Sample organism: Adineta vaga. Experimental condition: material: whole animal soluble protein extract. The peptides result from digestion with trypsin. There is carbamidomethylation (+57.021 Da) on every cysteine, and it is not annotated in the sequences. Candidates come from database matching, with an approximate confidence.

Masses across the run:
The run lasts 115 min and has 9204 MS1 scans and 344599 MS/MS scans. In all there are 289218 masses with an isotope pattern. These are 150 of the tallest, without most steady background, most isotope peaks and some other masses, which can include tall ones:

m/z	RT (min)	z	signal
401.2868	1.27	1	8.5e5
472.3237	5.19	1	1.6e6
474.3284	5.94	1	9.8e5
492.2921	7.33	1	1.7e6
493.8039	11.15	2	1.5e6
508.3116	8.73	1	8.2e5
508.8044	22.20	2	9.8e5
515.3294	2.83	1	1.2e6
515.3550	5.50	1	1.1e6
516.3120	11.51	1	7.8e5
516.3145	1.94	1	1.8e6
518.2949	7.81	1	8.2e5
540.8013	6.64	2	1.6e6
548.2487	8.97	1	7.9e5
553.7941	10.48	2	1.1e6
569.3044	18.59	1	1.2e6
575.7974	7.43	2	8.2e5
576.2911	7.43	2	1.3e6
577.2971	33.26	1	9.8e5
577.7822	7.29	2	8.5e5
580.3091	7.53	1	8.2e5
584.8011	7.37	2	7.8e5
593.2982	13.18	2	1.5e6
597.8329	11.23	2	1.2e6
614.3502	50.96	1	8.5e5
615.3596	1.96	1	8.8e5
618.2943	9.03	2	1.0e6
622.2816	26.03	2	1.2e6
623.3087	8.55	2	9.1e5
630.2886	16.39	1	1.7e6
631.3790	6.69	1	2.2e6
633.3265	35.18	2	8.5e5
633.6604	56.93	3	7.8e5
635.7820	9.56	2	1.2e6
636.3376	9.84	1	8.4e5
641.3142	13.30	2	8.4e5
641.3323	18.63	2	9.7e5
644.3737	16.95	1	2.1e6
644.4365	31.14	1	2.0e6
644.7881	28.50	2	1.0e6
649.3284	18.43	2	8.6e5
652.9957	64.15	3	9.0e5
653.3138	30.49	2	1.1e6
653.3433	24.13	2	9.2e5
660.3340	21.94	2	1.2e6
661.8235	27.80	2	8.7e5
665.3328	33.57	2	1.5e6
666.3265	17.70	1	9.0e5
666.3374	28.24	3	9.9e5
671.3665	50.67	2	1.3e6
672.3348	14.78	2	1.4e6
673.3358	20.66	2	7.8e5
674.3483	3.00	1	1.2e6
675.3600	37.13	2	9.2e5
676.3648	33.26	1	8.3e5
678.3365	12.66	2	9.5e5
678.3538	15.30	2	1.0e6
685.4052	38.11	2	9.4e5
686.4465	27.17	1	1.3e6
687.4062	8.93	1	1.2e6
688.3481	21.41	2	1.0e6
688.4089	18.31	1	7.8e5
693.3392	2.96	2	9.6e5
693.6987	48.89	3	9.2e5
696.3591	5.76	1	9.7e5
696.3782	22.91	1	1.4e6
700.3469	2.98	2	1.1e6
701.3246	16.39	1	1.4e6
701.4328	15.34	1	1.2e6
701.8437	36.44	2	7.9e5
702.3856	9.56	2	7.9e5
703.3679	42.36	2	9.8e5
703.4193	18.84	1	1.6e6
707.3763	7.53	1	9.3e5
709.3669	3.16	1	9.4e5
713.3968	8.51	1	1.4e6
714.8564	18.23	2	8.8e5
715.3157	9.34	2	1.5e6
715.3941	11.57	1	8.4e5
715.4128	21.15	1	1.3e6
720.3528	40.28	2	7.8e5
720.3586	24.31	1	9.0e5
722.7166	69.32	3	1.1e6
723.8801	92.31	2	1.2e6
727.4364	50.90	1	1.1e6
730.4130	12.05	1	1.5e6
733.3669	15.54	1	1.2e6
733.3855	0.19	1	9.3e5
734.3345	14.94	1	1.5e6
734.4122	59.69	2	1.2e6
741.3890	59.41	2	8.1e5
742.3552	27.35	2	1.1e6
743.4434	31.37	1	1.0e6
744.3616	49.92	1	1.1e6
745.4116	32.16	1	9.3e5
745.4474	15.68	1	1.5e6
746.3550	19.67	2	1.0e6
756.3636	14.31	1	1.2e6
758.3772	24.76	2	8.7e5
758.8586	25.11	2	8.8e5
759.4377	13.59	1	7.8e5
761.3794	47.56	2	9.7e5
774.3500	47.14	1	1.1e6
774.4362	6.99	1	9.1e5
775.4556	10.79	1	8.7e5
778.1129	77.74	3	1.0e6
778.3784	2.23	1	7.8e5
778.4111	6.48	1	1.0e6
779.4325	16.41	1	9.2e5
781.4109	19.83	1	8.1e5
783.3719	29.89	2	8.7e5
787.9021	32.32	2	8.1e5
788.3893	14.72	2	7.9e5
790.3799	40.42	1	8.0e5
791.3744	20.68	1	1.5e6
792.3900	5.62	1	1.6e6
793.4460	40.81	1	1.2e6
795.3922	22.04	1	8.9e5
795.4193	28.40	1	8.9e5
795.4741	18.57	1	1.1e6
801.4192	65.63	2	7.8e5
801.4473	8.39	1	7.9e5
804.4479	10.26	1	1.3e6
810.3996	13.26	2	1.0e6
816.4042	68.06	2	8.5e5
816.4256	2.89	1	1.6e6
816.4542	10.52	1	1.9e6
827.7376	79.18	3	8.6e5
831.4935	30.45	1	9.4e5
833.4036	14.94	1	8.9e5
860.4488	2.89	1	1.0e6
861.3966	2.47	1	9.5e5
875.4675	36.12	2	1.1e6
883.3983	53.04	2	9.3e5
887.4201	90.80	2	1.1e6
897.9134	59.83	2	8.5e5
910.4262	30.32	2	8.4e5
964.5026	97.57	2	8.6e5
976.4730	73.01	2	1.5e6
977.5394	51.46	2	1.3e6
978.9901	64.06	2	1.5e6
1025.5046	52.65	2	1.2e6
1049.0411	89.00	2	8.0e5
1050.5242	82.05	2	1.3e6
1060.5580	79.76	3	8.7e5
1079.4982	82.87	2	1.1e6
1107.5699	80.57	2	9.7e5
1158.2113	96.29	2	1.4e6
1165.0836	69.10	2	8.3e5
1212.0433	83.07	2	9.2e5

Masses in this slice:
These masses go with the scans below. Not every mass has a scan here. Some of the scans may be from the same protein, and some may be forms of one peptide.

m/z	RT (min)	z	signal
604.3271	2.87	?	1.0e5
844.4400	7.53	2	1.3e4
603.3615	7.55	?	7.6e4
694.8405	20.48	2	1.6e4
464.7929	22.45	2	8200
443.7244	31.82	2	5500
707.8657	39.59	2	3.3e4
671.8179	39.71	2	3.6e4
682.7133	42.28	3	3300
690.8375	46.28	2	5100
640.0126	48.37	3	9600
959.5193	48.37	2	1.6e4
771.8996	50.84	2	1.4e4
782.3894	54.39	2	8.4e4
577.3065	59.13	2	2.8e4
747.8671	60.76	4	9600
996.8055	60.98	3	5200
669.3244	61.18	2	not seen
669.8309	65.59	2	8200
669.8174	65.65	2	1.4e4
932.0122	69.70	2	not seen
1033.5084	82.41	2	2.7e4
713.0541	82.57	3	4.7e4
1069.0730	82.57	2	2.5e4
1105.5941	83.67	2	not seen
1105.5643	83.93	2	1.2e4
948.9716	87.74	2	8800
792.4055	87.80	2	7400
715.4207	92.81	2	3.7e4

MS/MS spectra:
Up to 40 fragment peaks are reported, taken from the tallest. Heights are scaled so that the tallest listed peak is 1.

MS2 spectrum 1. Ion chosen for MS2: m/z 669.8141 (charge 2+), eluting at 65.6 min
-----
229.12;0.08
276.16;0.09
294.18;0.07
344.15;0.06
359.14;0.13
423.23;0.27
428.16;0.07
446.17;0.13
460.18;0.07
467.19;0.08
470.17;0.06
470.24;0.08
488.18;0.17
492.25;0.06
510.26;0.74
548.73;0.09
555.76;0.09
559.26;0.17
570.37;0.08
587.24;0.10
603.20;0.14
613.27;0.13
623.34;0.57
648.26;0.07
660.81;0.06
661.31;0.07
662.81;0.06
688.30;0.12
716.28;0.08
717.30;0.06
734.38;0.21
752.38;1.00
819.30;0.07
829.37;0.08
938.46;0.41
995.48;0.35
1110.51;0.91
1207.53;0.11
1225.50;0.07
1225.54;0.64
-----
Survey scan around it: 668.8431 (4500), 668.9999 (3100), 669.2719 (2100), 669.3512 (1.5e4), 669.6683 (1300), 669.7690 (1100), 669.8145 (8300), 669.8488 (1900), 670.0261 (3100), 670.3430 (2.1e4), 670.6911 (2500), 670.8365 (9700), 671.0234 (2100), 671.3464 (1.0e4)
Top hit: LDN[Deamidated]GWEISFEK (near certain)
Fragment assignments:
752.38  y6
1110.51  y9
510.26  y4
1225.54  y10
623.34  y5
938.46  y7
995.48  y8
423.23  y3
734.38  y6-H2O
559.26  a5
488.18  int(N[Deamidated]GWE)
613.27  y10++
359.14  int(N[Deamidated]GW)
688.30  a6
1207.53  y10-H2O
587.24  b5
276.16  y2
555.76  y9++
716.28  b6
229.12  b2
829.37  b7
661.31  p-NH3++
660.81  p-H2O++
492.25  y4-H2O
344.15  b3

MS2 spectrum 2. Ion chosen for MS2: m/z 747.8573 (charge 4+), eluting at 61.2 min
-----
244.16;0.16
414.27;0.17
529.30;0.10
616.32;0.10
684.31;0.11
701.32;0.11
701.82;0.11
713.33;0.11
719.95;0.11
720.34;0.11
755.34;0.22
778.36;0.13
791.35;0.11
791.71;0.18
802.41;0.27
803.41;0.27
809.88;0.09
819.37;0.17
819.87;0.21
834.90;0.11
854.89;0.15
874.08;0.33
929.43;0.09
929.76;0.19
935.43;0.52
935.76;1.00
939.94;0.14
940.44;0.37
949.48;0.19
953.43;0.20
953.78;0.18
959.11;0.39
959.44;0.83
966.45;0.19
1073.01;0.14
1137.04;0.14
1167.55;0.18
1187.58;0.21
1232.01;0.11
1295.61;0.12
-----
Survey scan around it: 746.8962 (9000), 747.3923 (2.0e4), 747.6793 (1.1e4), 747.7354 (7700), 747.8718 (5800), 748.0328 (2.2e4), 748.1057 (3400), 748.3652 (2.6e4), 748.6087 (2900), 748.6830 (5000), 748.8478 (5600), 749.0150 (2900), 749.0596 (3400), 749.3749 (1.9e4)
Top hit: LAGENMTGAHKPYWHQSMFWSDLGPK (near certain)
Fragment assignments:
935.76  y24+++ isotope
959.44  y25+++ isotope
935.43  y24+++
959.11  y25+++
803.41  y7 isotope
802.41  y7
949.48  y8
791.71  y20+++
1167.55  y10
414.27  y4
244.16  y2
939.94  y15++
1295.61  y11
701.82  y24++++
529.30  y5
616.32  y6
809.88  y13++

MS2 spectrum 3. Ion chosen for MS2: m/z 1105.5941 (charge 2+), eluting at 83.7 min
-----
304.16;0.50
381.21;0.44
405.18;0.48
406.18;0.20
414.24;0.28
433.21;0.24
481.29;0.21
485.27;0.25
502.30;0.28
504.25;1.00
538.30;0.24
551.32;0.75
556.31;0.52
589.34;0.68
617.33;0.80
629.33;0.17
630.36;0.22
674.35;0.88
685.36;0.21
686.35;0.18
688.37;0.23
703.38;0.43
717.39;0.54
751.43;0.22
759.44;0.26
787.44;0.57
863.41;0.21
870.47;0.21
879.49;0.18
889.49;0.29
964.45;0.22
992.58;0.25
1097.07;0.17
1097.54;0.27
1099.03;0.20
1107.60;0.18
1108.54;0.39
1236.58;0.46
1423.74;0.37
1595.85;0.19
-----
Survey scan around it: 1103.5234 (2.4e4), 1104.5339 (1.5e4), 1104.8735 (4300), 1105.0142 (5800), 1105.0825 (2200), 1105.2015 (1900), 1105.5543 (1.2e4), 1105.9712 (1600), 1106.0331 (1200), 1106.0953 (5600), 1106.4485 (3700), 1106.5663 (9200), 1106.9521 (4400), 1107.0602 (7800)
Top hit: VGFEAIGLTDSQLQTVAVYAK (near certain)
Fragment assignments:
504.25  b5
674.35  b7
617.33  b6
551.32  y5
589.34  a6
787.44  b8
304.16  b3
405.18  int(GFEA)
381.21  y3
703.38  y13-H2O++
1423.74  y13
889.49  y17++
759.44  a8
992.58  y9
433.21  b4
751.43  y7
870.47  b9-H2O
879.49  y8
1097.07  p-NH3++
Probable co-eluting peptide: ATLQAAFCIENFESQVVER [z=2] - b4 414.24, b5 485.27, y4 502.30, b6 556.31, y5 630.36, y6 717.39, b8 863.41, y10 1236.58

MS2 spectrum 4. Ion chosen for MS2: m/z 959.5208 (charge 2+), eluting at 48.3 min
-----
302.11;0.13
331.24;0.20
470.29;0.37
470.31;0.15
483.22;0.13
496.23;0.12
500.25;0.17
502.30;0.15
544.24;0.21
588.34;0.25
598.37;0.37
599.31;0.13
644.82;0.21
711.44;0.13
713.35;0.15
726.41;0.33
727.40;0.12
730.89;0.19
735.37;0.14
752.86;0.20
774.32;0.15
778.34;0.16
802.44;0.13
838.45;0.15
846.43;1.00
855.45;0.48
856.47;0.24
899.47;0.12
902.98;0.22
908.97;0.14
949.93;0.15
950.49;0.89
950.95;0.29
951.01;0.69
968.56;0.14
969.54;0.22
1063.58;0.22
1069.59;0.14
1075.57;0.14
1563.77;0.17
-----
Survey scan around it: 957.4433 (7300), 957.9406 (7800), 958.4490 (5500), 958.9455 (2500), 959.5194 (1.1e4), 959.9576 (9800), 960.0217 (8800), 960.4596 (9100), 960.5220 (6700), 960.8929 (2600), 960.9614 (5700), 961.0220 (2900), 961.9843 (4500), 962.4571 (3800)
Top hit: IIKDQQEITNFQELAK (near certain)
Fragment assignments:
846.43  y14++
950.49  y8
951.01  p-NH3++
855.45  b7
470.29  b4
598.37  b5
726.41  b6
588.34  y5
902.98  y15++
1063.58  y9
331.24  y3
500.25  int(KDQQ)
1563.77  y13
838.45  b7-NH3
968.56  b8
1069.59  b9

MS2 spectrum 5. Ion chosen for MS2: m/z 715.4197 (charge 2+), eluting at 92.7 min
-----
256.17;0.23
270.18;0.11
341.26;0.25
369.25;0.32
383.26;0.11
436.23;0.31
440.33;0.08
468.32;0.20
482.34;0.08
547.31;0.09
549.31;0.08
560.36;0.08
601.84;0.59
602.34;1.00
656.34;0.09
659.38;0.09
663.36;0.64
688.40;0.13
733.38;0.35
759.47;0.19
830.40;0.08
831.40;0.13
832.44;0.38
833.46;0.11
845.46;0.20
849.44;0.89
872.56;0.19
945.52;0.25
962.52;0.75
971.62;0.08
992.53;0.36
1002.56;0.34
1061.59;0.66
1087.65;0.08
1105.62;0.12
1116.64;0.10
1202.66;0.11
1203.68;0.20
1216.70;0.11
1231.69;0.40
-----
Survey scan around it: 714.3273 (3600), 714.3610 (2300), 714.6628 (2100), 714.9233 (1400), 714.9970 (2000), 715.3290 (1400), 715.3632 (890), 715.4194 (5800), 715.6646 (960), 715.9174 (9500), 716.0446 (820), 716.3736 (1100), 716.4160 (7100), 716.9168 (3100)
Top hit: VVGIVLWNVFNR[Methyl] (toss-up)
Fragment assignments:
849.44  y6
962.52  y7
1061.59  y8
663.36  y5
1231.69  y10
369.25  b4
341.26  a4
256.17  b3
468.32  b5
270.18  int(VGI)
383.26  int(GIVL)
549.31  y4

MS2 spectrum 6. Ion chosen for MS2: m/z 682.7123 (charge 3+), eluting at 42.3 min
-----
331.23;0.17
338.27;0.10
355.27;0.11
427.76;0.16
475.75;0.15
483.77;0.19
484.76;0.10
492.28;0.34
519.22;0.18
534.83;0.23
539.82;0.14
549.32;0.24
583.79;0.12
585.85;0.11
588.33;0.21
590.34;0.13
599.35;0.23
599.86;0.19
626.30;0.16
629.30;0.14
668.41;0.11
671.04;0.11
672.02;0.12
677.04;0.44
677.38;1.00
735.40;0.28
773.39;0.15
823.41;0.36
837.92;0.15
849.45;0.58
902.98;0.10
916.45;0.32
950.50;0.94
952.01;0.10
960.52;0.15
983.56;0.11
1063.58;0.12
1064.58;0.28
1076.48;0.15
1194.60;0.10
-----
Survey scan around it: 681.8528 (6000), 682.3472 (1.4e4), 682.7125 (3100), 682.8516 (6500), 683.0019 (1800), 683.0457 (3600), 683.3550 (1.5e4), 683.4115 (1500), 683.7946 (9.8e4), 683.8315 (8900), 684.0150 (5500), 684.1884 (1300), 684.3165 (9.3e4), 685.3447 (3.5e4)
Relative to scan 4, the neutral mass is about 128.09 Da heavier. The peaks in common include that scan's y3, y5, y8, y9 and y15++. Moved by the same mass: scan 4's b7 to 983.56 (b8 here).
Top hit: KIIKDQQEITNFQELAK (near certain)
Fragment assignments:
677.38  p-NH3+++ isotope
950.50  y8
849.45  y7
677.04  p-NH3+++
492.28  b8++
735.40  y6
599.35  b10++
588.33  y5
483.77  b8-NH3++
331.23  y3
427.76  b7++
837.92  y14-NH3++
773.39  y13-H2O++
475.75  y8++
539.82  b9-H2O++
590.34  b10-H2O++
1063.58  y9
355.27  b3
983.56  b8
902.98  y15++

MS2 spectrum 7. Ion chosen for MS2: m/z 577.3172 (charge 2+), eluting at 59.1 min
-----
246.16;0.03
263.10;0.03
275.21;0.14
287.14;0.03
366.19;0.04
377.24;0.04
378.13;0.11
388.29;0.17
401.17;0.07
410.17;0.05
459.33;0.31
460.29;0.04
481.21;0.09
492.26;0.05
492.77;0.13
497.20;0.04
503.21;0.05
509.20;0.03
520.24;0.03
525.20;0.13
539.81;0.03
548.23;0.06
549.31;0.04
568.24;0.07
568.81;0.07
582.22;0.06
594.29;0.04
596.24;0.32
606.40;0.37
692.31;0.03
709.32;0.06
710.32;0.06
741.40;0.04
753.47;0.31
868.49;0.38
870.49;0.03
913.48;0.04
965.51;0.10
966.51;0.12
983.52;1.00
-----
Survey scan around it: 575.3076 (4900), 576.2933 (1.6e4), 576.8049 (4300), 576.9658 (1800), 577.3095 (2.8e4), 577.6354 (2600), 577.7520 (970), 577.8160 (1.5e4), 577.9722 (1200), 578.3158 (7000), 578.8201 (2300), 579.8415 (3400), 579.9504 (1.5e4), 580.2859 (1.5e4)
Top hit: GIDDFFALKK (near certain)
Fragment assignments:
983.52  y8
868.49  y7
606.40  y5
753.47  y6
459.33  y4
388.29  y3
275.21  y2
525.20  int(DDFF)
966.51  y8-H2O isotope
378.13  int(DDF)
965.51  y8-H2O
481.21  int(DFFA)
401.17  b4
548.23  b5
492.26  y8++
410.17  int(DFF)
377.24  y6++
460.29  int(FALK)
539.81  y9-H2O++
263.10  int(DF)
520.24  a5

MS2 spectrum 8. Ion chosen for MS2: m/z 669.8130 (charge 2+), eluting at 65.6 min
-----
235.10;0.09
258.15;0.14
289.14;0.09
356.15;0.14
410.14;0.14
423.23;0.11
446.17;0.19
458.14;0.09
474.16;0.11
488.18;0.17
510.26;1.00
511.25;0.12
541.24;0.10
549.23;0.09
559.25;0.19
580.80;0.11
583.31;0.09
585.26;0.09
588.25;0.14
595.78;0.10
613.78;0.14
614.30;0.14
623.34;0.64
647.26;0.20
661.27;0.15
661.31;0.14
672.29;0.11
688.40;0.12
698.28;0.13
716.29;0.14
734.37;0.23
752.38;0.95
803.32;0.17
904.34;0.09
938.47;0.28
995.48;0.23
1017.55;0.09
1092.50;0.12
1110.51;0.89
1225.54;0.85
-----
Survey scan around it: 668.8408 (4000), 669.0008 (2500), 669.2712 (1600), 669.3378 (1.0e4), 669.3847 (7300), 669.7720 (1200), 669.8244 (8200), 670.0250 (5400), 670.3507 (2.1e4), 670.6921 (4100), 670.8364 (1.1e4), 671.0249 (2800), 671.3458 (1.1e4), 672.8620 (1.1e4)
The same precursor as scan 1 and at about the same time. Shared peaks include that scan's y3, y4, y5, y6, y7, y8, y9 and y10.
Top hit: LDN[Deamidated]GWEISFEK (near certain)
Fragment assignments:
510.26  y4
752.38  y6
1110.51  y9
1225.54  y10
623.34  y5
938.47  y7
734.37  y6-H2O
995.48  y8
488.18  int(N[Deamidated]GWE)
661.31  p-NH3++
258.15  y2-H2O
716.29  b6
698.28  b6-H2O
1092.50  y9-H2O
423.23  y3

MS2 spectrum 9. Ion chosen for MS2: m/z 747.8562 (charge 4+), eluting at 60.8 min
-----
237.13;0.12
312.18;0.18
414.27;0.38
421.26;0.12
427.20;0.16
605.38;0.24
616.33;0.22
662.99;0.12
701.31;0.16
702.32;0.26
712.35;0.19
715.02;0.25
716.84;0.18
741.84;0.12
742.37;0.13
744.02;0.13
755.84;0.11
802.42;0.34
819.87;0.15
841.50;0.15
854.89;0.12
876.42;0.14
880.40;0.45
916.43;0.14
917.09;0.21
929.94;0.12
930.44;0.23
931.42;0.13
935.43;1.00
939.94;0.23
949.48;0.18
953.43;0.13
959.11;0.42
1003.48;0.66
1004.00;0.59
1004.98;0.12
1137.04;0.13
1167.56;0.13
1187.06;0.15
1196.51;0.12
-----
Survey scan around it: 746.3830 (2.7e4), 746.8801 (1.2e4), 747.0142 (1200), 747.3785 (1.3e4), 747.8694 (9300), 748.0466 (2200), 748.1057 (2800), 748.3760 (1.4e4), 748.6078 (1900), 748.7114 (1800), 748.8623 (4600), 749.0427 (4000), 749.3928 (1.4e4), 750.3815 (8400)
The same precursor as scan 2 and at about the same time. Recurring here: that scan's y4, y6, y7, y8, y10, y15++, y24+++ and y25+++.
Top hit: LAGENMTGAHKPYWHQSMFWSDLGPK (very likely)
Fragment assignments:
935.43  y24+++
1004.00  y16++
959.11  y25+++
414.27  y4
802.42  y7
939.94  y15++
616.33  y6
949.48  y8
716.84  y12++
1187.06  b20++
916.43  y23+++
1167.56  y10
931.42  y15-NH3++

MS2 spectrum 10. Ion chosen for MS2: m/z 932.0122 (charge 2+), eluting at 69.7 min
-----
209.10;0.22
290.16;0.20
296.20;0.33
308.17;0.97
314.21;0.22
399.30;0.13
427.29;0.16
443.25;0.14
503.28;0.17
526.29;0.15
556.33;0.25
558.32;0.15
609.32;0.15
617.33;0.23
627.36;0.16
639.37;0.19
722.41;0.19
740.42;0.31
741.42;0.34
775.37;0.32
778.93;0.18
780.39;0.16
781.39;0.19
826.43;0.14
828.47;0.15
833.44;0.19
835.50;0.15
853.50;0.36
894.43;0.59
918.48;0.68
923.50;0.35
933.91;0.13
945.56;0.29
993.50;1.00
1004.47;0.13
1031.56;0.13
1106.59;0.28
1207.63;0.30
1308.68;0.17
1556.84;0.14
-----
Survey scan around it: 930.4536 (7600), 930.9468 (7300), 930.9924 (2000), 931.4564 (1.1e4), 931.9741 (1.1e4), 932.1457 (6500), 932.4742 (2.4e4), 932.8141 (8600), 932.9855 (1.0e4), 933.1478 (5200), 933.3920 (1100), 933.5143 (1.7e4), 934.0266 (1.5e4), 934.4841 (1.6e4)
Top hit: KFLTNDLLPTPTM[Oxidation]SIR (toss-up); else TVLHTQSLRLTSSYTR (long shot)
The fragments do not clearly separate these candidates.
Fragment assignments (first sequence):
918.48  y8
923.50  p-NH3++
945.56  b8
1031.56  y9

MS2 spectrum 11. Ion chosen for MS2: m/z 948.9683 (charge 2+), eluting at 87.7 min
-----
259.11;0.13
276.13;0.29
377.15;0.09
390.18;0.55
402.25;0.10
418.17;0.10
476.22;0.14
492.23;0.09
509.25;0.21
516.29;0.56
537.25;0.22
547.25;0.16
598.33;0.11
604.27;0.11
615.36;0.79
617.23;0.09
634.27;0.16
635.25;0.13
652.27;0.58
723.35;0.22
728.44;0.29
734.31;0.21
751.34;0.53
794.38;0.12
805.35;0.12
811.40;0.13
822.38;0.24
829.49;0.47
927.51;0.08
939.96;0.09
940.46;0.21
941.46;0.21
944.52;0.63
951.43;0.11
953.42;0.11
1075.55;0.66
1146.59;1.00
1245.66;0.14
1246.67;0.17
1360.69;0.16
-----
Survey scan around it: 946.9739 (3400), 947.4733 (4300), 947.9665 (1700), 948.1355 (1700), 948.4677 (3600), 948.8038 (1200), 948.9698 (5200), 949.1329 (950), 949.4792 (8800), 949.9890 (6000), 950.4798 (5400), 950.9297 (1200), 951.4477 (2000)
Top hit: FQNFDVAMDTIVNNLR (near certain)
Fragment assignments:
1146.59  y10
615.36  y5
1075.55  y9
944.52  y8
652.27  b5
516.29  y4
390.18  b3
751.34  b6
829.49  y7
276.13  b2
728.44  y6
822.38  b7
723.35  a6
537.25  b4
509.25  a4
734.31  b6-NH3
940.46  p-NH3++
1246.67  y11 isotope
1360.69  y12
634.27  b5-H2O
476.22  int(NFDV)
1245.66  y11
259.11  b2-NH3
811.40  y14++
635.25  b5-NH3
805.35  b7-NH3
794.38  a7
953.42  b8
598.33  y5-NH3
402.25  y3
377.15  int(NFD)
939.96  p-H2O++

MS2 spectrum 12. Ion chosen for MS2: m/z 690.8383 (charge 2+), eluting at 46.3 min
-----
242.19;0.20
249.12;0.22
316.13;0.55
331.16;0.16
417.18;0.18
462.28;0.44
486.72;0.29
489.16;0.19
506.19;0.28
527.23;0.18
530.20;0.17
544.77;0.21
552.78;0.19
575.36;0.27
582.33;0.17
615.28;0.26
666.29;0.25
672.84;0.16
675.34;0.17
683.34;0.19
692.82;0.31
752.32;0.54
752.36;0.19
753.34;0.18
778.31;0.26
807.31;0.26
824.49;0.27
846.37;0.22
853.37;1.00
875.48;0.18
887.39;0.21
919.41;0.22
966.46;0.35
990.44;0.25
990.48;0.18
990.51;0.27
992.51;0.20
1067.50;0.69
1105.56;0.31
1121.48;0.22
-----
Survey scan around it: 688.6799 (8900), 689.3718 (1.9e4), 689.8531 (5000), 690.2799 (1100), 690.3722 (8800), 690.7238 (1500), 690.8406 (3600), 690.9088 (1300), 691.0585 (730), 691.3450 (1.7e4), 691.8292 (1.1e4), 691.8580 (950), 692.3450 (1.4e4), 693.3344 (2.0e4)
Top hit: FENEYHVAMLK (likely)
Fragment assignments:
462.28  y4
486.72  b8-H2O++
990.51  y8
990.44  b8
249.12  a2
919.41  b7
1121.48  b9
242.19  y2-H2O
552.78  y9++

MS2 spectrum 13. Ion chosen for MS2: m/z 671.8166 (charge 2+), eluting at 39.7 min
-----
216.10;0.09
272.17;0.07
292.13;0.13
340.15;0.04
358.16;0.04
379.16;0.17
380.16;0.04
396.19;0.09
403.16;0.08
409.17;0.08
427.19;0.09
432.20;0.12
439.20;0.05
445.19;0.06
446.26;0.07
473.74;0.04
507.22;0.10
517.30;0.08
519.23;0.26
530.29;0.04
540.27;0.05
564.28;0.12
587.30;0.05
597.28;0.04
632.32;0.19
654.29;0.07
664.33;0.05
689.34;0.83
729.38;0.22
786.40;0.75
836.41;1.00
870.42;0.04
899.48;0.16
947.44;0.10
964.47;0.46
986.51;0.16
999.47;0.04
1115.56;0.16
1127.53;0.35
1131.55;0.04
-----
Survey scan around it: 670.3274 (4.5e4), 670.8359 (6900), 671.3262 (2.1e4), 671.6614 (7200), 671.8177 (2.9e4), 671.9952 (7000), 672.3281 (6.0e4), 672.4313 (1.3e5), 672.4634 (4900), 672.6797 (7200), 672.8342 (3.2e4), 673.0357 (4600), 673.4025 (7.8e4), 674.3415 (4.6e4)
Top hit: no reliable match

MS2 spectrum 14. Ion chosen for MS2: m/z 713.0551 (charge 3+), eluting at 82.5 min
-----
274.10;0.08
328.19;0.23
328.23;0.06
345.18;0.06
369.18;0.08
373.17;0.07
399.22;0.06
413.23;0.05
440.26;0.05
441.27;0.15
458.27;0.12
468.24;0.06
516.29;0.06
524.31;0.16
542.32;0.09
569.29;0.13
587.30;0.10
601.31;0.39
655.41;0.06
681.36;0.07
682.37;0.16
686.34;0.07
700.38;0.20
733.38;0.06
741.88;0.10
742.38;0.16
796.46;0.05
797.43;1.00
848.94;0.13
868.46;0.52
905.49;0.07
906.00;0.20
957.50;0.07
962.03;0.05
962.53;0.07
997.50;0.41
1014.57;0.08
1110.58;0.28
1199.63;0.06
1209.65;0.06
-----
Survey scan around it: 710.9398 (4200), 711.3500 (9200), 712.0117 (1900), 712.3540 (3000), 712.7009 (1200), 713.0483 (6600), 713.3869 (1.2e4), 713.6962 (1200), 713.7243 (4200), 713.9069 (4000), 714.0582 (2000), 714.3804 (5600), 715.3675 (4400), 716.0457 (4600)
Top hit: DVLITLGDTVLEAPTSVHTR (near certain)
Fragment assignments:
797.43  y7
868.46  y8
997.50  y9
1110.58  y10
328.19  b3
700.38  y6
524.31  b5-H2O
682.37  y6-H2O
742.38  y14++ isotope
441.27  b4
848.94  y16++
741.88  y14++
542.32  b5
274.10  int(GDT)
905.49  y17++
962.53  y18++ isotope
655.41  b6
733.38  y14-NH3++
399.22  y7++
328.23  int(LIT)
1209.65  y11
962.03  y18++
413.23  y3

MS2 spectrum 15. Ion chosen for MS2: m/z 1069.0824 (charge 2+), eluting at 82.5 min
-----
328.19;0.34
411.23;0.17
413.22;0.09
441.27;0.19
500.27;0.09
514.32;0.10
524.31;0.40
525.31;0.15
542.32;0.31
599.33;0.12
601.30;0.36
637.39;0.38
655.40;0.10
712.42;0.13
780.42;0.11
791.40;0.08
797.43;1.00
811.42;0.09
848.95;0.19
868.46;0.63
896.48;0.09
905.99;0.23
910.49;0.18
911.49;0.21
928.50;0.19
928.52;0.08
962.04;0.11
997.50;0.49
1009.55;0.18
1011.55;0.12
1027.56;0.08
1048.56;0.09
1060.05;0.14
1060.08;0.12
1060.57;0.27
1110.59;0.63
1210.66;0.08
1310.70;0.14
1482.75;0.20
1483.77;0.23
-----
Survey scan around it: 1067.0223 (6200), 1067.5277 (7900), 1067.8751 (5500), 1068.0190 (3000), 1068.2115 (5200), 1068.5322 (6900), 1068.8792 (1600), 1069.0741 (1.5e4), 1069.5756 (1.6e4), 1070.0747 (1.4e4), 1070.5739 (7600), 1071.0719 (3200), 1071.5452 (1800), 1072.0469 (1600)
Same neutral mass as scan 14, in a different charge state and at about the same time. The peaks in common include that scan's b6, y3, y7, y8, y9, y10, y16++ and y18++.
Top hit: DVLITLGDTVLEAPTSVHTR (near certain)
Fragment assignments:
797.43  y7
868.46  y8
1110.59  y10
997.50  y9
524.31  b5-H2O
637.39  b6-H2O
328.19  b3
542.32  b5
1060.57  p-NH3++
1482.75  y14
848.95  y16++
441.27  b4
928.50  b9
1009.55  b10-H2O
910.49  b9-H2O
1310.70  y12
712.42  b7
1011.55  y19++
599.33  y5
1060.08  p-H2O++
962.04  y18++
655.40  b6
514.32  a5
896.48  y17-H2O++
413.22  y3
1027.56  b10

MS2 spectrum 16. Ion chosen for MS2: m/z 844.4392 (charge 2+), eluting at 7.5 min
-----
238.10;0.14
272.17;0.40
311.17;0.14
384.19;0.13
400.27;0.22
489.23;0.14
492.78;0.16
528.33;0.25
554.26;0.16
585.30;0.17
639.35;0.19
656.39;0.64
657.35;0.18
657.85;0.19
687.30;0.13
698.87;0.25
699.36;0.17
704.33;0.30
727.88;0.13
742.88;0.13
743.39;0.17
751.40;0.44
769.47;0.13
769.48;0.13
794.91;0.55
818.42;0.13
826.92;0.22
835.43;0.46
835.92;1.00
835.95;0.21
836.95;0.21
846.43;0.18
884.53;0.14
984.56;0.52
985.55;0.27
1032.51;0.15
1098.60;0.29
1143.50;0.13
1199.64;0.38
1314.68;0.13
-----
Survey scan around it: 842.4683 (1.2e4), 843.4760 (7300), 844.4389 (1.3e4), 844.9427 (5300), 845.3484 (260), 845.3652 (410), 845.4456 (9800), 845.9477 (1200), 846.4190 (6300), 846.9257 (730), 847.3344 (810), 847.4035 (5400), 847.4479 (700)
Top hit: unidentified

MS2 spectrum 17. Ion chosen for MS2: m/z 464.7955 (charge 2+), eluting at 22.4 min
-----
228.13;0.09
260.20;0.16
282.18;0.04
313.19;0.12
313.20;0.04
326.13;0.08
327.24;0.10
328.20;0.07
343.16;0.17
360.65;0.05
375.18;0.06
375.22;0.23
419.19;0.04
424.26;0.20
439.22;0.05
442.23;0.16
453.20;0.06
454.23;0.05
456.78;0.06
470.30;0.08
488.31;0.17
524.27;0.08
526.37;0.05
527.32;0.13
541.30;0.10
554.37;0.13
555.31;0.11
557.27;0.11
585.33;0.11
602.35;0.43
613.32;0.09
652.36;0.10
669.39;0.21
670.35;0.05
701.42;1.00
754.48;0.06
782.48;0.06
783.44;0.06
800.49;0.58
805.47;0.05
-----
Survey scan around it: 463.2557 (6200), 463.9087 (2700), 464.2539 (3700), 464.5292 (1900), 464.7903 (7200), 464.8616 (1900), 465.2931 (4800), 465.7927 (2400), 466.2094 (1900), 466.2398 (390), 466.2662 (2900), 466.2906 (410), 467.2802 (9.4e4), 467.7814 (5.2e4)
Top hit: KVVNLDLK (near certain)
Fragment assignments:
701.42  y6
800.49  y7
602.35  y5
375.22  y3
669.39  b6
424.26  b4-NH3
488.31  y4
343.16  int(NLD)
260.20  y2
442.23  int(VNLD)
554.37  b5
313.19  int(VVN)
585.33  y5-NH3
327.24  b3
228.13  int(NL)
470.30  y4-H2O
782.48  b7
526.37  a5

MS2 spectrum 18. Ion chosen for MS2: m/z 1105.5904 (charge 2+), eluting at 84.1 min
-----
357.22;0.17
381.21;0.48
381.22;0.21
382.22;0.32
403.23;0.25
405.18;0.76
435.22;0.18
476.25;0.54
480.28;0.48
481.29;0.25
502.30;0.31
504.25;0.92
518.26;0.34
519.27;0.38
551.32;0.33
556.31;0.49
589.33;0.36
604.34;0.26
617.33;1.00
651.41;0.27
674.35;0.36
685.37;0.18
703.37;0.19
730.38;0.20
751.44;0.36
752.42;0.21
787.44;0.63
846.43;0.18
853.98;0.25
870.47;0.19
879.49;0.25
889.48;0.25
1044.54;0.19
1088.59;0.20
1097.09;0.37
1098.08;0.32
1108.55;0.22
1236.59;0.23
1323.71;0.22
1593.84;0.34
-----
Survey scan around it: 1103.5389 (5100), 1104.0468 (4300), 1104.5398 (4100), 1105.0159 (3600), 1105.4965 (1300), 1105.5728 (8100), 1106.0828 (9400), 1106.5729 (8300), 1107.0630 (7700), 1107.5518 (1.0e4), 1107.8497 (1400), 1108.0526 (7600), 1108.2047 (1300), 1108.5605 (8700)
The same precursor as scan 3 and at about the same time. The peaks in common include scan 3's b6, b7, b8, y3, y5, y7, y8 and y17++.
Top hit: VGFEAIGLTDSQLQTVAVYAK (near certain)
Fragment assignments:
617.33  b6
504.25  b5
405.18  int(GFEA)
787.44  b8
476.25  a5
480.28  y4
1097.09  p-NH3++
589.33  a6
751.44  y7
674.35  b7
1593.84  y15
551.32  y5
604.34  y11++
879.49  y8
889.48  y17++
853.98  y16++
381.22  y3
703.37  y13-H2O++
870.47  b9-H2O
Probable co-eluting peptide: ATLQAAFCIENFESQVVER [z=2] - y3 403.23, b6 556.31, y7 846.43, y10 1236.59

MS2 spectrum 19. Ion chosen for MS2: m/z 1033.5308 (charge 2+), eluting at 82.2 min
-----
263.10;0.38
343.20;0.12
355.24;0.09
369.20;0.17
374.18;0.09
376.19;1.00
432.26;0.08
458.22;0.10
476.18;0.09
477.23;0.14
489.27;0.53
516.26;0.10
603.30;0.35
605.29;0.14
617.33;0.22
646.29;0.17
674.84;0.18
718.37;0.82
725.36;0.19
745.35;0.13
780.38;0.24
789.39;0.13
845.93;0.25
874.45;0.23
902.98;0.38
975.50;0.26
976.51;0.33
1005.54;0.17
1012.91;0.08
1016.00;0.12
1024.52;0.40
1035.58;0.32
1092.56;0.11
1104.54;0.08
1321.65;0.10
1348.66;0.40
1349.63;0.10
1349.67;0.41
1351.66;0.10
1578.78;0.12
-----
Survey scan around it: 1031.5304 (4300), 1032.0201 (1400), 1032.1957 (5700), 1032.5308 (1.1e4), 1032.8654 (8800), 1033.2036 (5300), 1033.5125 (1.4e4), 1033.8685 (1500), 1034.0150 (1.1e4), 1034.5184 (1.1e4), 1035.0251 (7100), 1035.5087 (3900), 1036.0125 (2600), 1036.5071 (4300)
Top hit: no peptide assigned

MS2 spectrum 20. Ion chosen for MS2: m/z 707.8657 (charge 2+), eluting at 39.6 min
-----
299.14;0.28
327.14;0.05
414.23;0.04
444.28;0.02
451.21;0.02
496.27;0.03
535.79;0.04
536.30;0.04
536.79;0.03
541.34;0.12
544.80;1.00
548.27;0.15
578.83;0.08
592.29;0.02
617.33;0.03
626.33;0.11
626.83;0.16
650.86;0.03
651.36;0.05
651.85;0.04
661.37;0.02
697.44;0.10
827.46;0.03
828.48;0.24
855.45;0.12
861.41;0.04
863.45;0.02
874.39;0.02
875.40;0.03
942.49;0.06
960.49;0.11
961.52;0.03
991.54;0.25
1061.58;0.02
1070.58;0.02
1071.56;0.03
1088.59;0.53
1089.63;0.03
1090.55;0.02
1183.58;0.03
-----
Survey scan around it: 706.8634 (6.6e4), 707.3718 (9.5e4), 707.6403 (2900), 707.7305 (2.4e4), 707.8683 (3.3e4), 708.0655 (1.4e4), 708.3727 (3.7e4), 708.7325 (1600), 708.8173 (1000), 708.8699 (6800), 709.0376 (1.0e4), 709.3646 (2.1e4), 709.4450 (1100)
Top hit: YYPYMRPPLSK (near certain)
Fragment assignments:
544.80  y9++
1088.59  y9
299.14  a2
991.54  y8
828.48  y7
626.83  y10++ isotope
548.27  int(PYMR)
541.34  y5
626.33  y10++
697.44  y6
327.14  b2
536.30  y9-H2O++ isotope
535.79  y9-H2O++
1071.56  y9-NH3
617.33  y10-H2O++
496.27  y8++
444.28  y4
451.21  int(YMR)
1070.58  y9-H2O
874.39  b6

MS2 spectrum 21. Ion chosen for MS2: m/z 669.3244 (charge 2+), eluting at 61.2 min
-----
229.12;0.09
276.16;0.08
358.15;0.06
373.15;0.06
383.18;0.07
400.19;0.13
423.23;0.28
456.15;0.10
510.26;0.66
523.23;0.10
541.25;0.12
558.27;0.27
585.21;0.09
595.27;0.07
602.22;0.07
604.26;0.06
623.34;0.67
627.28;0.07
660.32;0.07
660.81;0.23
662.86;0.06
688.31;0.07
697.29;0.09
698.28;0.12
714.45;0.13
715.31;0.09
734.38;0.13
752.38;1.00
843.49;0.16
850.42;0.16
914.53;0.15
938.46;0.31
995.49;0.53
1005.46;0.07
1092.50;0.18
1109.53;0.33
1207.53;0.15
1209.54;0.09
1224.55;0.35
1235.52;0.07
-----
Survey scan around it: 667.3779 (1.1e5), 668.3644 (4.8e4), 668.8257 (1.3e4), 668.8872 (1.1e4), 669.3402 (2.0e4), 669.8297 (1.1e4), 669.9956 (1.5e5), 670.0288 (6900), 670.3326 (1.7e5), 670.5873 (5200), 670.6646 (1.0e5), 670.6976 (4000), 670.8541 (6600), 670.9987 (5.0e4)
Against scan 8, the neutral mass is about 0.98 Da lighter. Recurring here: scan 8's y3, y4, y5, y6, y7 and y8. Moved by the same mass: that scan's b6 to 715.31, y9 to 1109.53, y10 to 1224.55.
Top hit: LDNGWEISFEK (near certain)
Fragment assignments:
752.38  y6
623.34  y5
510.26  y4
995.49  y8
1224.55  y10
1109.53  y9
938.46  y7
423.23  y3
660.81  p-NH3++
1092.50  y9-NH3
1207.53  y10-NH3
734.38  y6-H2O
400.19  b4
698.28  b6-NH3
715.31  b6
697.29  b6-H2O
229.12  b2
276.16  y2
660.32  p-H2O++
358.15  int(NGW)
373.15  int(GWE)
604.26  y10-NH3++

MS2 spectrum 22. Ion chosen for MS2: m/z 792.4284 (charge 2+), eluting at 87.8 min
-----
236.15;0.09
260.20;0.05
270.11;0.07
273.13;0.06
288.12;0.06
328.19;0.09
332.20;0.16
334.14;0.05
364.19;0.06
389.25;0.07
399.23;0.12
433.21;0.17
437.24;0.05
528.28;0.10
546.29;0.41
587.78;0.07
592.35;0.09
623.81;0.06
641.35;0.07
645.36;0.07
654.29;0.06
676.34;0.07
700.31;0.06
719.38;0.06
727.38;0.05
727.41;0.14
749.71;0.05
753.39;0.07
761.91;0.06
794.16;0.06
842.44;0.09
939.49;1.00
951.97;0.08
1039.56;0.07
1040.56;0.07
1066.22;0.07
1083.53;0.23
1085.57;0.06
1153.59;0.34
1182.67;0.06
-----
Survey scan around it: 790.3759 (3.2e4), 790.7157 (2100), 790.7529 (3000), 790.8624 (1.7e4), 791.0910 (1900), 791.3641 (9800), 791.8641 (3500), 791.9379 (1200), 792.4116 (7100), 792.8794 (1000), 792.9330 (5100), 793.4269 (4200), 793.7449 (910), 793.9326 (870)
Top hit: FALVDVPDYYILR (near certain)
Fragment assignments:
939.49  y7
546.29  b5
1153.59  y9
332.20  b3
727.41  y5
528.28  b5-H2O
328.19  int(LVD)
842.44  y6
645.36  b6

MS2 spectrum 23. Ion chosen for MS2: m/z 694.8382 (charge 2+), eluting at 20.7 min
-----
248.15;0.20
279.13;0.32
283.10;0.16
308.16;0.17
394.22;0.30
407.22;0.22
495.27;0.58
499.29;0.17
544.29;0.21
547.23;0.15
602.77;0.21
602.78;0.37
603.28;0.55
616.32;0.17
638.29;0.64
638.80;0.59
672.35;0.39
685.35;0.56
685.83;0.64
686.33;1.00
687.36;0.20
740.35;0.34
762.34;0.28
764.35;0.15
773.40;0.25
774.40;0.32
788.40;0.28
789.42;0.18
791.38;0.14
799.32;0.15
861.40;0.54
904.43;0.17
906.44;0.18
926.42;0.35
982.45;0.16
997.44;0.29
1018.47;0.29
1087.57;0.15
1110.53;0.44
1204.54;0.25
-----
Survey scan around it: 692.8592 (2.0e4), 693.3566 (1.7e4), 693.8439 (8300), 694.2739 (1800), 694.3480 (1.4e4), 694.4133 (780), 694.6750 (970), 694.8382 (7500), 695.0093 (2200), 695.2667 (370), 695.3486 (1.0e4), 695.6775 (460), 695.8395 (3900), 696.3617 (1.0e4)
Top hit: LAGENMTGAHKPY (near certain)
Fragment assignments:
686.33  p-NH3++
685.83  p-H2O++
638.29  y12++
603.28  y11++ isotope
1110.53  b11
672.35  y6
602.78  y11++
279.13  y2
394.22  int(GAHK)
1018.47  y9
773.40  y7
1204.54  y11
407.22  y3
544.29  y4
904.43  y8
982.45  b10

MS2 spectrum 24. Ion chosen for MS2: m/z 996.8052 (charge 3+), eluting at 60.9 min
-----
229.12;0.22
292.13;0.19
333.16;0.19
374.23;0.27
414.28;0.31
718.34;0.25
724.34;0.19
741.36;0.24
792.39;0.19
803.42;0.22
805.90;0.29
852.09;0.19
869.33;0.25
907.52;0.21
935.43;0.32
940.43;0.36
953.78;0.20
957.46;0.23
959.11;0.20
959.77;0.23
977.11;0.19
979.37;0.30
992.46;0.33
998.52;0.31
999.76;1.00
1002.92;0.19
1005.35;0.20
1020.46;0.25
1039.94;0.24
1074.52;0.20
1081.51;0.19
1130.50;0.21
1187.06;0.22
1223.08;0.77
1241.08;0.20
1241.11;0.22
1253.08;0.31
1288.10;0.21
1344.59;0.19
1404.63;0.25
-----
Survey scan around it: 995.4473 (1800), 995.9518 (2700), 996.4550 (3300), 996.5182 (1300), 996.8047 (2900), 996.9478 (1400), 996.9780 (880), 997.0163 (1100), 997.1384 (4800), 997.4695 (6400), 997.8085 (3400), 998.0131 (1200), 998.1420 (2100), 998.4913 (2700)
The same neutral mass as scan 9, at another charge and at about the same time. Recurring here: scan 9's b20++, y4, y24+++ and y25+++.
Top hit: LAGENMTGAHKPYWHQSMFWSDLGPK (toss-up)
Fragment assignments:
935.43  y24+++
414.28  y4
1020.46  b18++
1187.06  b20++
959.11  y25+++
1344.59  b23++

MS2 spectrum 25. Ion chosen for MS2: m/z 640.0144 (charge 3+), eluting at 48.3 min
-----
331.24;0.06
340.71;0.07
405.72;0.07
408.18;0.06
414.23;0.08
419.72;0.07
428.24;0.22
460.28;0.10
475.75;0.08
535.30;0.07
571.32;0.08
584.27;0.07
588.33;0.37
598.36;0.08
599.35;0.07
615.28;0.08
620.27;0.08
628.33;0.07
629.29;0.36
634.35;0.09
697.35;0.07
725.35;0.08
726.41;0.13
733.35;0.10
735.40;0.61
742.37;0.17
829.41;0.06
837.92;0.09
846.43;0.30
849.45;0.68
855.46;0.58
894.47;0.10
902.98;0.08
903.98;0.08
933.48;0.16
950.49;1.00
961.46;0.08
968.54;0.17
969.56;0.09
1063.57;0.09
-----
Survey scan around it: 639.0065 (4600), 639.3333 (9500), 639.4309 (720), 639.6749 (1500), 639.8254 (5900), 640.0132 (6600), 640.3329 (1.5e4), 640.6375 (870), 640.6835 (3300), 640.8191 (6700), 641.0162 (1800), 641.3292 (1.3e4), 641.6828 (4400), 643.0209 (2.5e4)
Same neutral mass as scan 4, at another charge and at about the same time. Shared peaks include that scan's b7, b8, y3, y5, y8, y9, y14++ and y15++.
Top hit: IIKDQQEITNFQELAK (near certain)
Fragment assignments:
950.49  y8
849.45  y7
735.40  y6
855.46  b7
588.33  y5
846.43  y14++
428.24  b7++
968.54  b8
933.48  y8-NH3
726.41  b6
894.47  y15-NH3++
460.28  y4
1063.57  y9
837.92  y14-NH3++
475.75  y8++
571.32  y5-NH3
902.98  y15++
598.36  b5
419.72  b7-NH3++
535.30  b9++
331.24  y3

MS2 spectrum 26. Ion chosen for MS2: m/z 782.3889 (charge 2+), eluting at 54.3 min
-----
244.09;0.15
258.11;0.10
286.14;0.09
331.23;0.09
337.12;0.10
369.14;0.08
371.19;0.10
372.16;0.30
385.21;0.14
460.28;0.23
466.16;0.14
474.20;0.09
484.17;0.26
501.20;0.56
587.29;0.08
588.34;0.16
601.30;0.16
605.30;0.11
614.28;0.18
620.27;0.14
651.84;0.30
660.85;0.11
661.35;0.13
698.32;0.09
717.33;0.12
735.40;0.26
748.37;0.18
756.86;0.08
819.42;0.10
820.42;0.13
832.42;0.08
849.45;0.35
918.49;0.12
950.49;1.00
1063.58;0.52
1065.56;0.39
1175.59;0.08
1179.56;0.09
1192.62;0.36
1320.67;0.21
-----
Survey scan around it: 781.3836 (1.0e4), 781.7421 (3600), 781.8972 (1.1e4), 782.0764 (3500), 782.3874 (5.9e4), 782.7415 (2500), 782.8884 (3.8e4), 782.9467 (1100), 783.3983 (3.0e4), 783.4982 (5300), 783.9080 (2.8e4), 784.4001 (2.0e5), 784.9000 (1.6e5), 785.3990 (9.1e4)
Relative to scan 25, this peptide measures about 354.26 Da lighter. Shared peaks include scan 25's y3, y4, y5, y6, y7, y8 and y9. Shifted by that mass: scan 25's b5 to 244.09 (b2 here), b6 to 372.16 (b3 here), b7 to 501.20 (b4 here), b8 to 614.28 (b5 here).
Top hit: DQQEITNFQELAK (near certain)
Fragment assignments:
950.49  y8
501.20  b4
1063.58  y9
1192.62  y10
849.45  y7
372.16  b3
651.84  y11-H2O++
484.17  b4-NH3
735.40  y6
460.28  y4
1320.67  y11
614.28  b5
588.34  y5
244.09  b2
661.35  y11++ isotope
660.85  y11++
258.11  int(QE)
331.23  y3
1175.59  y10-NH3
832.42  y7-NH3
Probable co-eluting peptide: DIGVTCVAFSGGQPR [z=2] - b3 286.14, b4 385.21, y6 601.30, y7 748.37, y8 819.42, y11 1179.56

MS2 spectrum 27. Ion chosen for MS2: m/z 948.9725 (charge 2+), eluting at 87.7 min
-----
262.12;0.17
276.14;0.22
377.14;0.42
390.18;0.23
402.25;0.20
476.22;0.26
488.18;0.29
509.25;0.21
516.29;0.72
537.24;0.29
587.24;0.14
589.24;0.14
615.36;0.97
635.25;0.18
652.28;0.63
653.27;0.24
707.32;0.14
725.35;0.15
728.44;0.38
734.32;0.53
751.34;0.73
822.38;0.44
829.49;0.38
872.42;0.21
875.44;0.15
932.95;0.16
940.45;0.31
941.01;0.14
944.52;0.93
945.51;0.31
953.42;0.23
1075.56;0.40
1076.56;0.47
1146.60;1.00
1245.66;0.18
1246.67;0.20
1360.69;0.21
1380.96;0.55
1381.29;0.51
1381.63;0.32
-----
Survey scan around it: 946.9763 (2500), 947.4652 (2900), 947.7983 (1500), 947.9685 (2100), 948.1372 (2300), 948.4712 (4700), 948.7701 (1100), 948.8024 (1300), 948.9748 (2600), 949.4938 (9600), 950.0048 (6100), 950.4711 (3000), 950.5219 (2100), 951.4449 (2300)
The same precursor as scan 11 and at about the same time. The peaks in common include that scan's y5, y6, y7, y8, y9, y10, y11 and y12.
Top hit: FQNFDVAMDTIVNNLR (near certain)
Fragment assignments:
1146.60  y10
615.36  y5
944.52  y8
751.34  b6
516.29  y4
652.28  b5
734.32  b6-NH3
1076.56  y9 isotope
822.38  b7
377.14  int(NFD)
1075.56  y9
728.44  y6
829.49  y7
1381.63  b12
940.45  p-NH3++
537.24  b4
476.22  int(NFDV)
390.18  b3
953.42  b8
276.14  b2
509.25  a4
1360.69  y12
1246.67  y11 isotope
402.25  y3
1245.66  y11
635.25  b5-NH3
262.12  int(NF)
875.44  y15++

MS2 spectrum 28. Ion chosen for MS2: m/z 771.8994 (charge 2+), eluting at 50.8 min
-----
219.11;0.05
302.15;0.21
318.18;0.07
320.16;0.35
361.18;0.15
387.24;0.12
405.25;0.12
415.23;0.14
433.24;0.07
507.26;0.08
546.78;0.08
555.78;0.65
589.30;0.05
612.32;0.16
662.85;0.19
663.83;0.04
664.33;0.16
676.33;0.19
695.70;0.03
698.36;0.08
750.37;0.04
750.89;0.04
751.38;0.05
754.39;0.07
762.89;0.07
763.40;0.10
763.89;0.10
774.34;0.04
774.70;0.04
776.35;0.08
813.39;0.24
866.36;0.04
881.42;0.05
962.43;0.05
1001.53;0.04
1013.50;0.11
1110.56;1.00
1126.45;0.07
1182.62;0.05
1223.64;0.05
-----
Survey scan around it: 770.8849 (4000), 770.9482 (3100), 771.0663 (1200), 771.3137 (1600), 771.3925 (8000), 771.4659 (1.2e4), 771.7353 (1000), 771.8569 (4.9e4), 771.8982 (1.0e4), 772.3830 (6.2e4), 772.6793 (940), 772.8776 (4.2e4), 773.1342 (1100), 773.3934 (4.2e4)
Top hit: FSTIPAIHSIDGER (very likely)
Fragment assignments:
813.39  y7
676.33  y6
361.18  y3
763.89  p-NH3++ isotope
763.40  p-NH3++
698.36  y13++
762.89  p-H2O++
589.30  y5
1182.62  b11

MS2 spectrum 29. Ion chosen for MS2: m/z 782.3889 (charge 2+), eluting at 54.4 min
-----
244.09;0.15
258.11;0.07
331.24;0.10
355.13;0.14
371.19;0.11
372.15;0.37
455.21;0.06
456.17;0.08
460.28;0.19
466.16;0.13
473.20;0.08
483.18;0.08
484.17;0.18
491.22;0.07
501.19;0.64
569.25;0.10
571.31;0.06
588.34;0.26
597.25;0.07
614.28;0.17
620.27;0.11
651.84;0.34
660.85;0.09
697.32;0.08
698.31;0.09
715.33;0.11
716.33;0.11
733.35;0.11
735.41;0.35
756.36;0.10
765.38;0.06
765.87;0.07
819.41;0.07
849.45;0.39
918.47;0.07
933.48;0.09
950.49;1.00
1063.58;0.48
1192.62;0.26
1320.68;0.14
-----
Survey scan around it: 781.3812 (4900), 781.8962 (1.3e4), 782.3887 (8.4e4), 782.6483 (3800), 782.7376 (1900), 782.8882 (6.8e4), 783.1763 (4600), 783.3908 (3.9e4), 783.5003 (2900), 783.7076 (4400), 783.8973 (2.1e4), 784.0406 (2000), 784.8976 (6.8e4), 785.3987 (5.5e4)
Same precursor as scan 26 and at about the same time. Shared peaks include scan 26's y5, y6, y7, y8, y9, y10, y11 and y11++.
Top hit: DQQEITNFQELAK (near certain)
Fragment assignments:
950.49  y8
501.19  b4
1063.58  y9
849.45  y7
372.15  b3
735.41  y6
651.84  y11-H2O++
588.34  y5
1192.62  y10
460.28  y4
484.17  b4-NH3
614.28  b5
244.09  b2
355.13  b3-NH3
1320.68  y11
715.33  b6
371.19  int(QEI)
331.24  y3
698.31  b6-NH3
660.85  y11++
933.48  y8-NH3
473.20  a4
483.18  b4-H2O
697.32  b6-H2O
258.11  int(QE)
491.22  int(TNFQ)
597.25  b5-NH3
571.31  y5-NH3

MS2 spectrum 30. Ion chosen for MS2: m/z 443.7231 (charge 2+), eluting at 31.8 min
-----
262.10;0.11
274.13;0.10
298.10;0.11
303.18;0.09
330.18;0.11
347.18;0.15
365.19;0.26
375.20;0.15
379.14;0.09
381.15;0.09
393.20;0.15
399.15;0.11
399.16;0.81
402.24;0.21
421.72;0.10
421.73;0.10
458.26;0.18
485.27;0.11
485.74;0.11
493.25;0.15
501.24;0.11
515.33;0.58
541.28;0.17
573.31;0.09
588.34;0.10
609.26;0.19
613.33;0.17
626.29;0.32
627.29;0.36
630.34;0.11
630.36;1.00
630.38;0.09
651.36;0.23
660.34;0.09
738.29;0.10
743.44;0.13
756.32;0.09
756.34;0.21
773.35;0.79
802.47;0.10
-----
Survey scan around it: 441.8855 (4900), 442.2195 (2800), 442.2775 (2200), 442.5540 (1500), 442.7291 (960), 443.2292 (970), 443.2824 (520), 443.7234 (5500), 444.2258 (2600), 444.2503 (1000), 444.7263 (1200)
Top hit: LFNIHQD (very likely)
Fragment assignments:
399.16  y3
773.35  y6
626.29  y5
365.19  int(NIH)
756.34  y6-NH3
609.26  y5-NH3
493.25  int(NIHQ)
375.20  b3
262.10  y2

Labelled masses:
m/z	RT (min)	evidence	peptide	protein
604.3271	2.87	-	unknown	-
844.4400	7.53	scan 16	unknown	-
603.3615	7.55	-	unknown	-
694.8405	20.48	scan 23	LAGENMTGAHKPY	Apoptosis-inducing factor 1, mitochondrial (A0A814RGP6)
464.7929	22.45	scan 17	KVVNLDLK	Apoptosis-inducing factor 1, mitochondrial (A0A814RGP6)
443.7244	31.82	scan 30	LFNIHQD	Apoptosis-inducing factor 1, mitochondrial (A0A814RGP6)
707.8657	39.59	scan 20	YYPYMRPPLSK	Apoptosis-inducing factor 1, mitochondrial (A0A814RGP6)
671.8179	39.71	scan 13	unknown	-
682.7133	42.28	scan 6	KIIKDQQEITNFQELAK	Apoptosis-inducing factor 1, mitochondrial (A0A814RGP6)
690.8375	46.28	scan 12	FENEYHVAMLK (uncertain)	Vps16 C-terminal domain-containing protein (A0A815X8A7), if the peptide is right
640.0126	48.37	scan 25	IIKDQQEITNFQELAK	Apoptosis-inducing factor 1, mitochondrial (A0A814RGP6)
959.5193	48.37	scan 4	IIKDQQEITNFQELAK	Apoptosis-inducing factor 1, mitochondrial (A0A814RGP6)
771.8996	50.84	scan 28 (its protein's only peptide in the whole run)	FSTIPAIHSIDGER	Uncharacterized protein (A0A813XEZ5) (rests on one peptide)
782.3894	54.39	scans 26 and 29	DQQEITNFQELAK	Apoptosis-inducing factor 1, mitochondrial (A0A814RGP6)
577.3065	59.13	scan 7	GIDDFFALKK	Apoptosis-inducing factor 1, mitochondrial (A0A814RGP6)
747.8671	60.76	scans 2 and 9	LAGENMTGAHKPYWHQSMFWSDLGPK	a variant or close relative of Apoptosis-inducing factor 1, mitochondrial (A0A814RGP6)
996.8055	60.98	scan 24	LAGENMTGAHKPYWHQSMFWSDLGPK (uncertain)	a variant or close relative of Apoptosis-inducing factor 1, mitochondrial (A0A814RGP6), if the peptide is right
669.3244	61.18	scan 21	LDNGWEISFEK	Apoptosis-inducing factor 1, mitochondrial (A0A814RGP6)
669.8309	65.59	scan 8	LDN[Deamidated]GWEISFEK	Apoptosis-inducing factor 1, mitochondrial (A0A814RGP6)
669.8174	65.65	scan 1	LDN[Deamidated]GWEISFEK	Apoptosis-inducing factor 1, mitochondrial (A0A814RGP6)
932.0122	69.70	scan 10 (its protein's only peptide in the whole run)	KFLTNDLLPTPTM[Oxidation]SIR (only a guess)	C2H2-type domain-containing protein (A0A814HAB1), if the peptide is right (rests on one peptide)
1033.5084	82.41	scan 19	unknown	-
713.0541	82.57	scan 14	DVLITLGDTVLEAPTSVHTR	Matrin-type domain-containing protein (A0A814IMS0)
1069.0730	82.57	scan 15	DVLITLGDTVLEAPTSVHTR	Matrin-type domain-containing protein (A0A814IMS0)
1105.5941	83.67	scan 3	VGFEAIGLTDSQLQTVAVYAK	Apoptosis-inducing factor 1, mitochondrial (A0A814RGP6)
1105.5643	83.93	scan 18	VGFEAIGLTDSQLQTVAVYAK	Apoptosis-inducing factor 1, mitochondrial (A0A814RGP6)
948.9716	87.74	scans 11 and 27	FQNFDVAMDTIVNNLR	Vps16 C-terminal domain-containing protein (A0A815X8A7)
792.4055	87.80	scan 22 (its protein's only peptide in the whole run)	FALVDVPDYYILR	Saccharopine dehydrogenase (A0A813YUS6) (rests on one peptide)
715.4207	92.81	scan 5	VVGIVLWNVFNR[Methyl] (only a guess)	Apoptosis-inducing factor 1, mitochondrial (A0A814RGP6), if the peptide is right

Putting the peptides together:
- Scans 1, 2, 3, 4, 6, 7, 8, 9, 17, 18, 20, 21, 23, 25, 26, 29 and 30: 11 peptides of Apoptosis-inducing factor 1, mitochondrial (EDS130_LOCUS21707, A0A814RGP6, Adineta ricciae) or of its close relatives. Scans 5 and 24 may belong here too.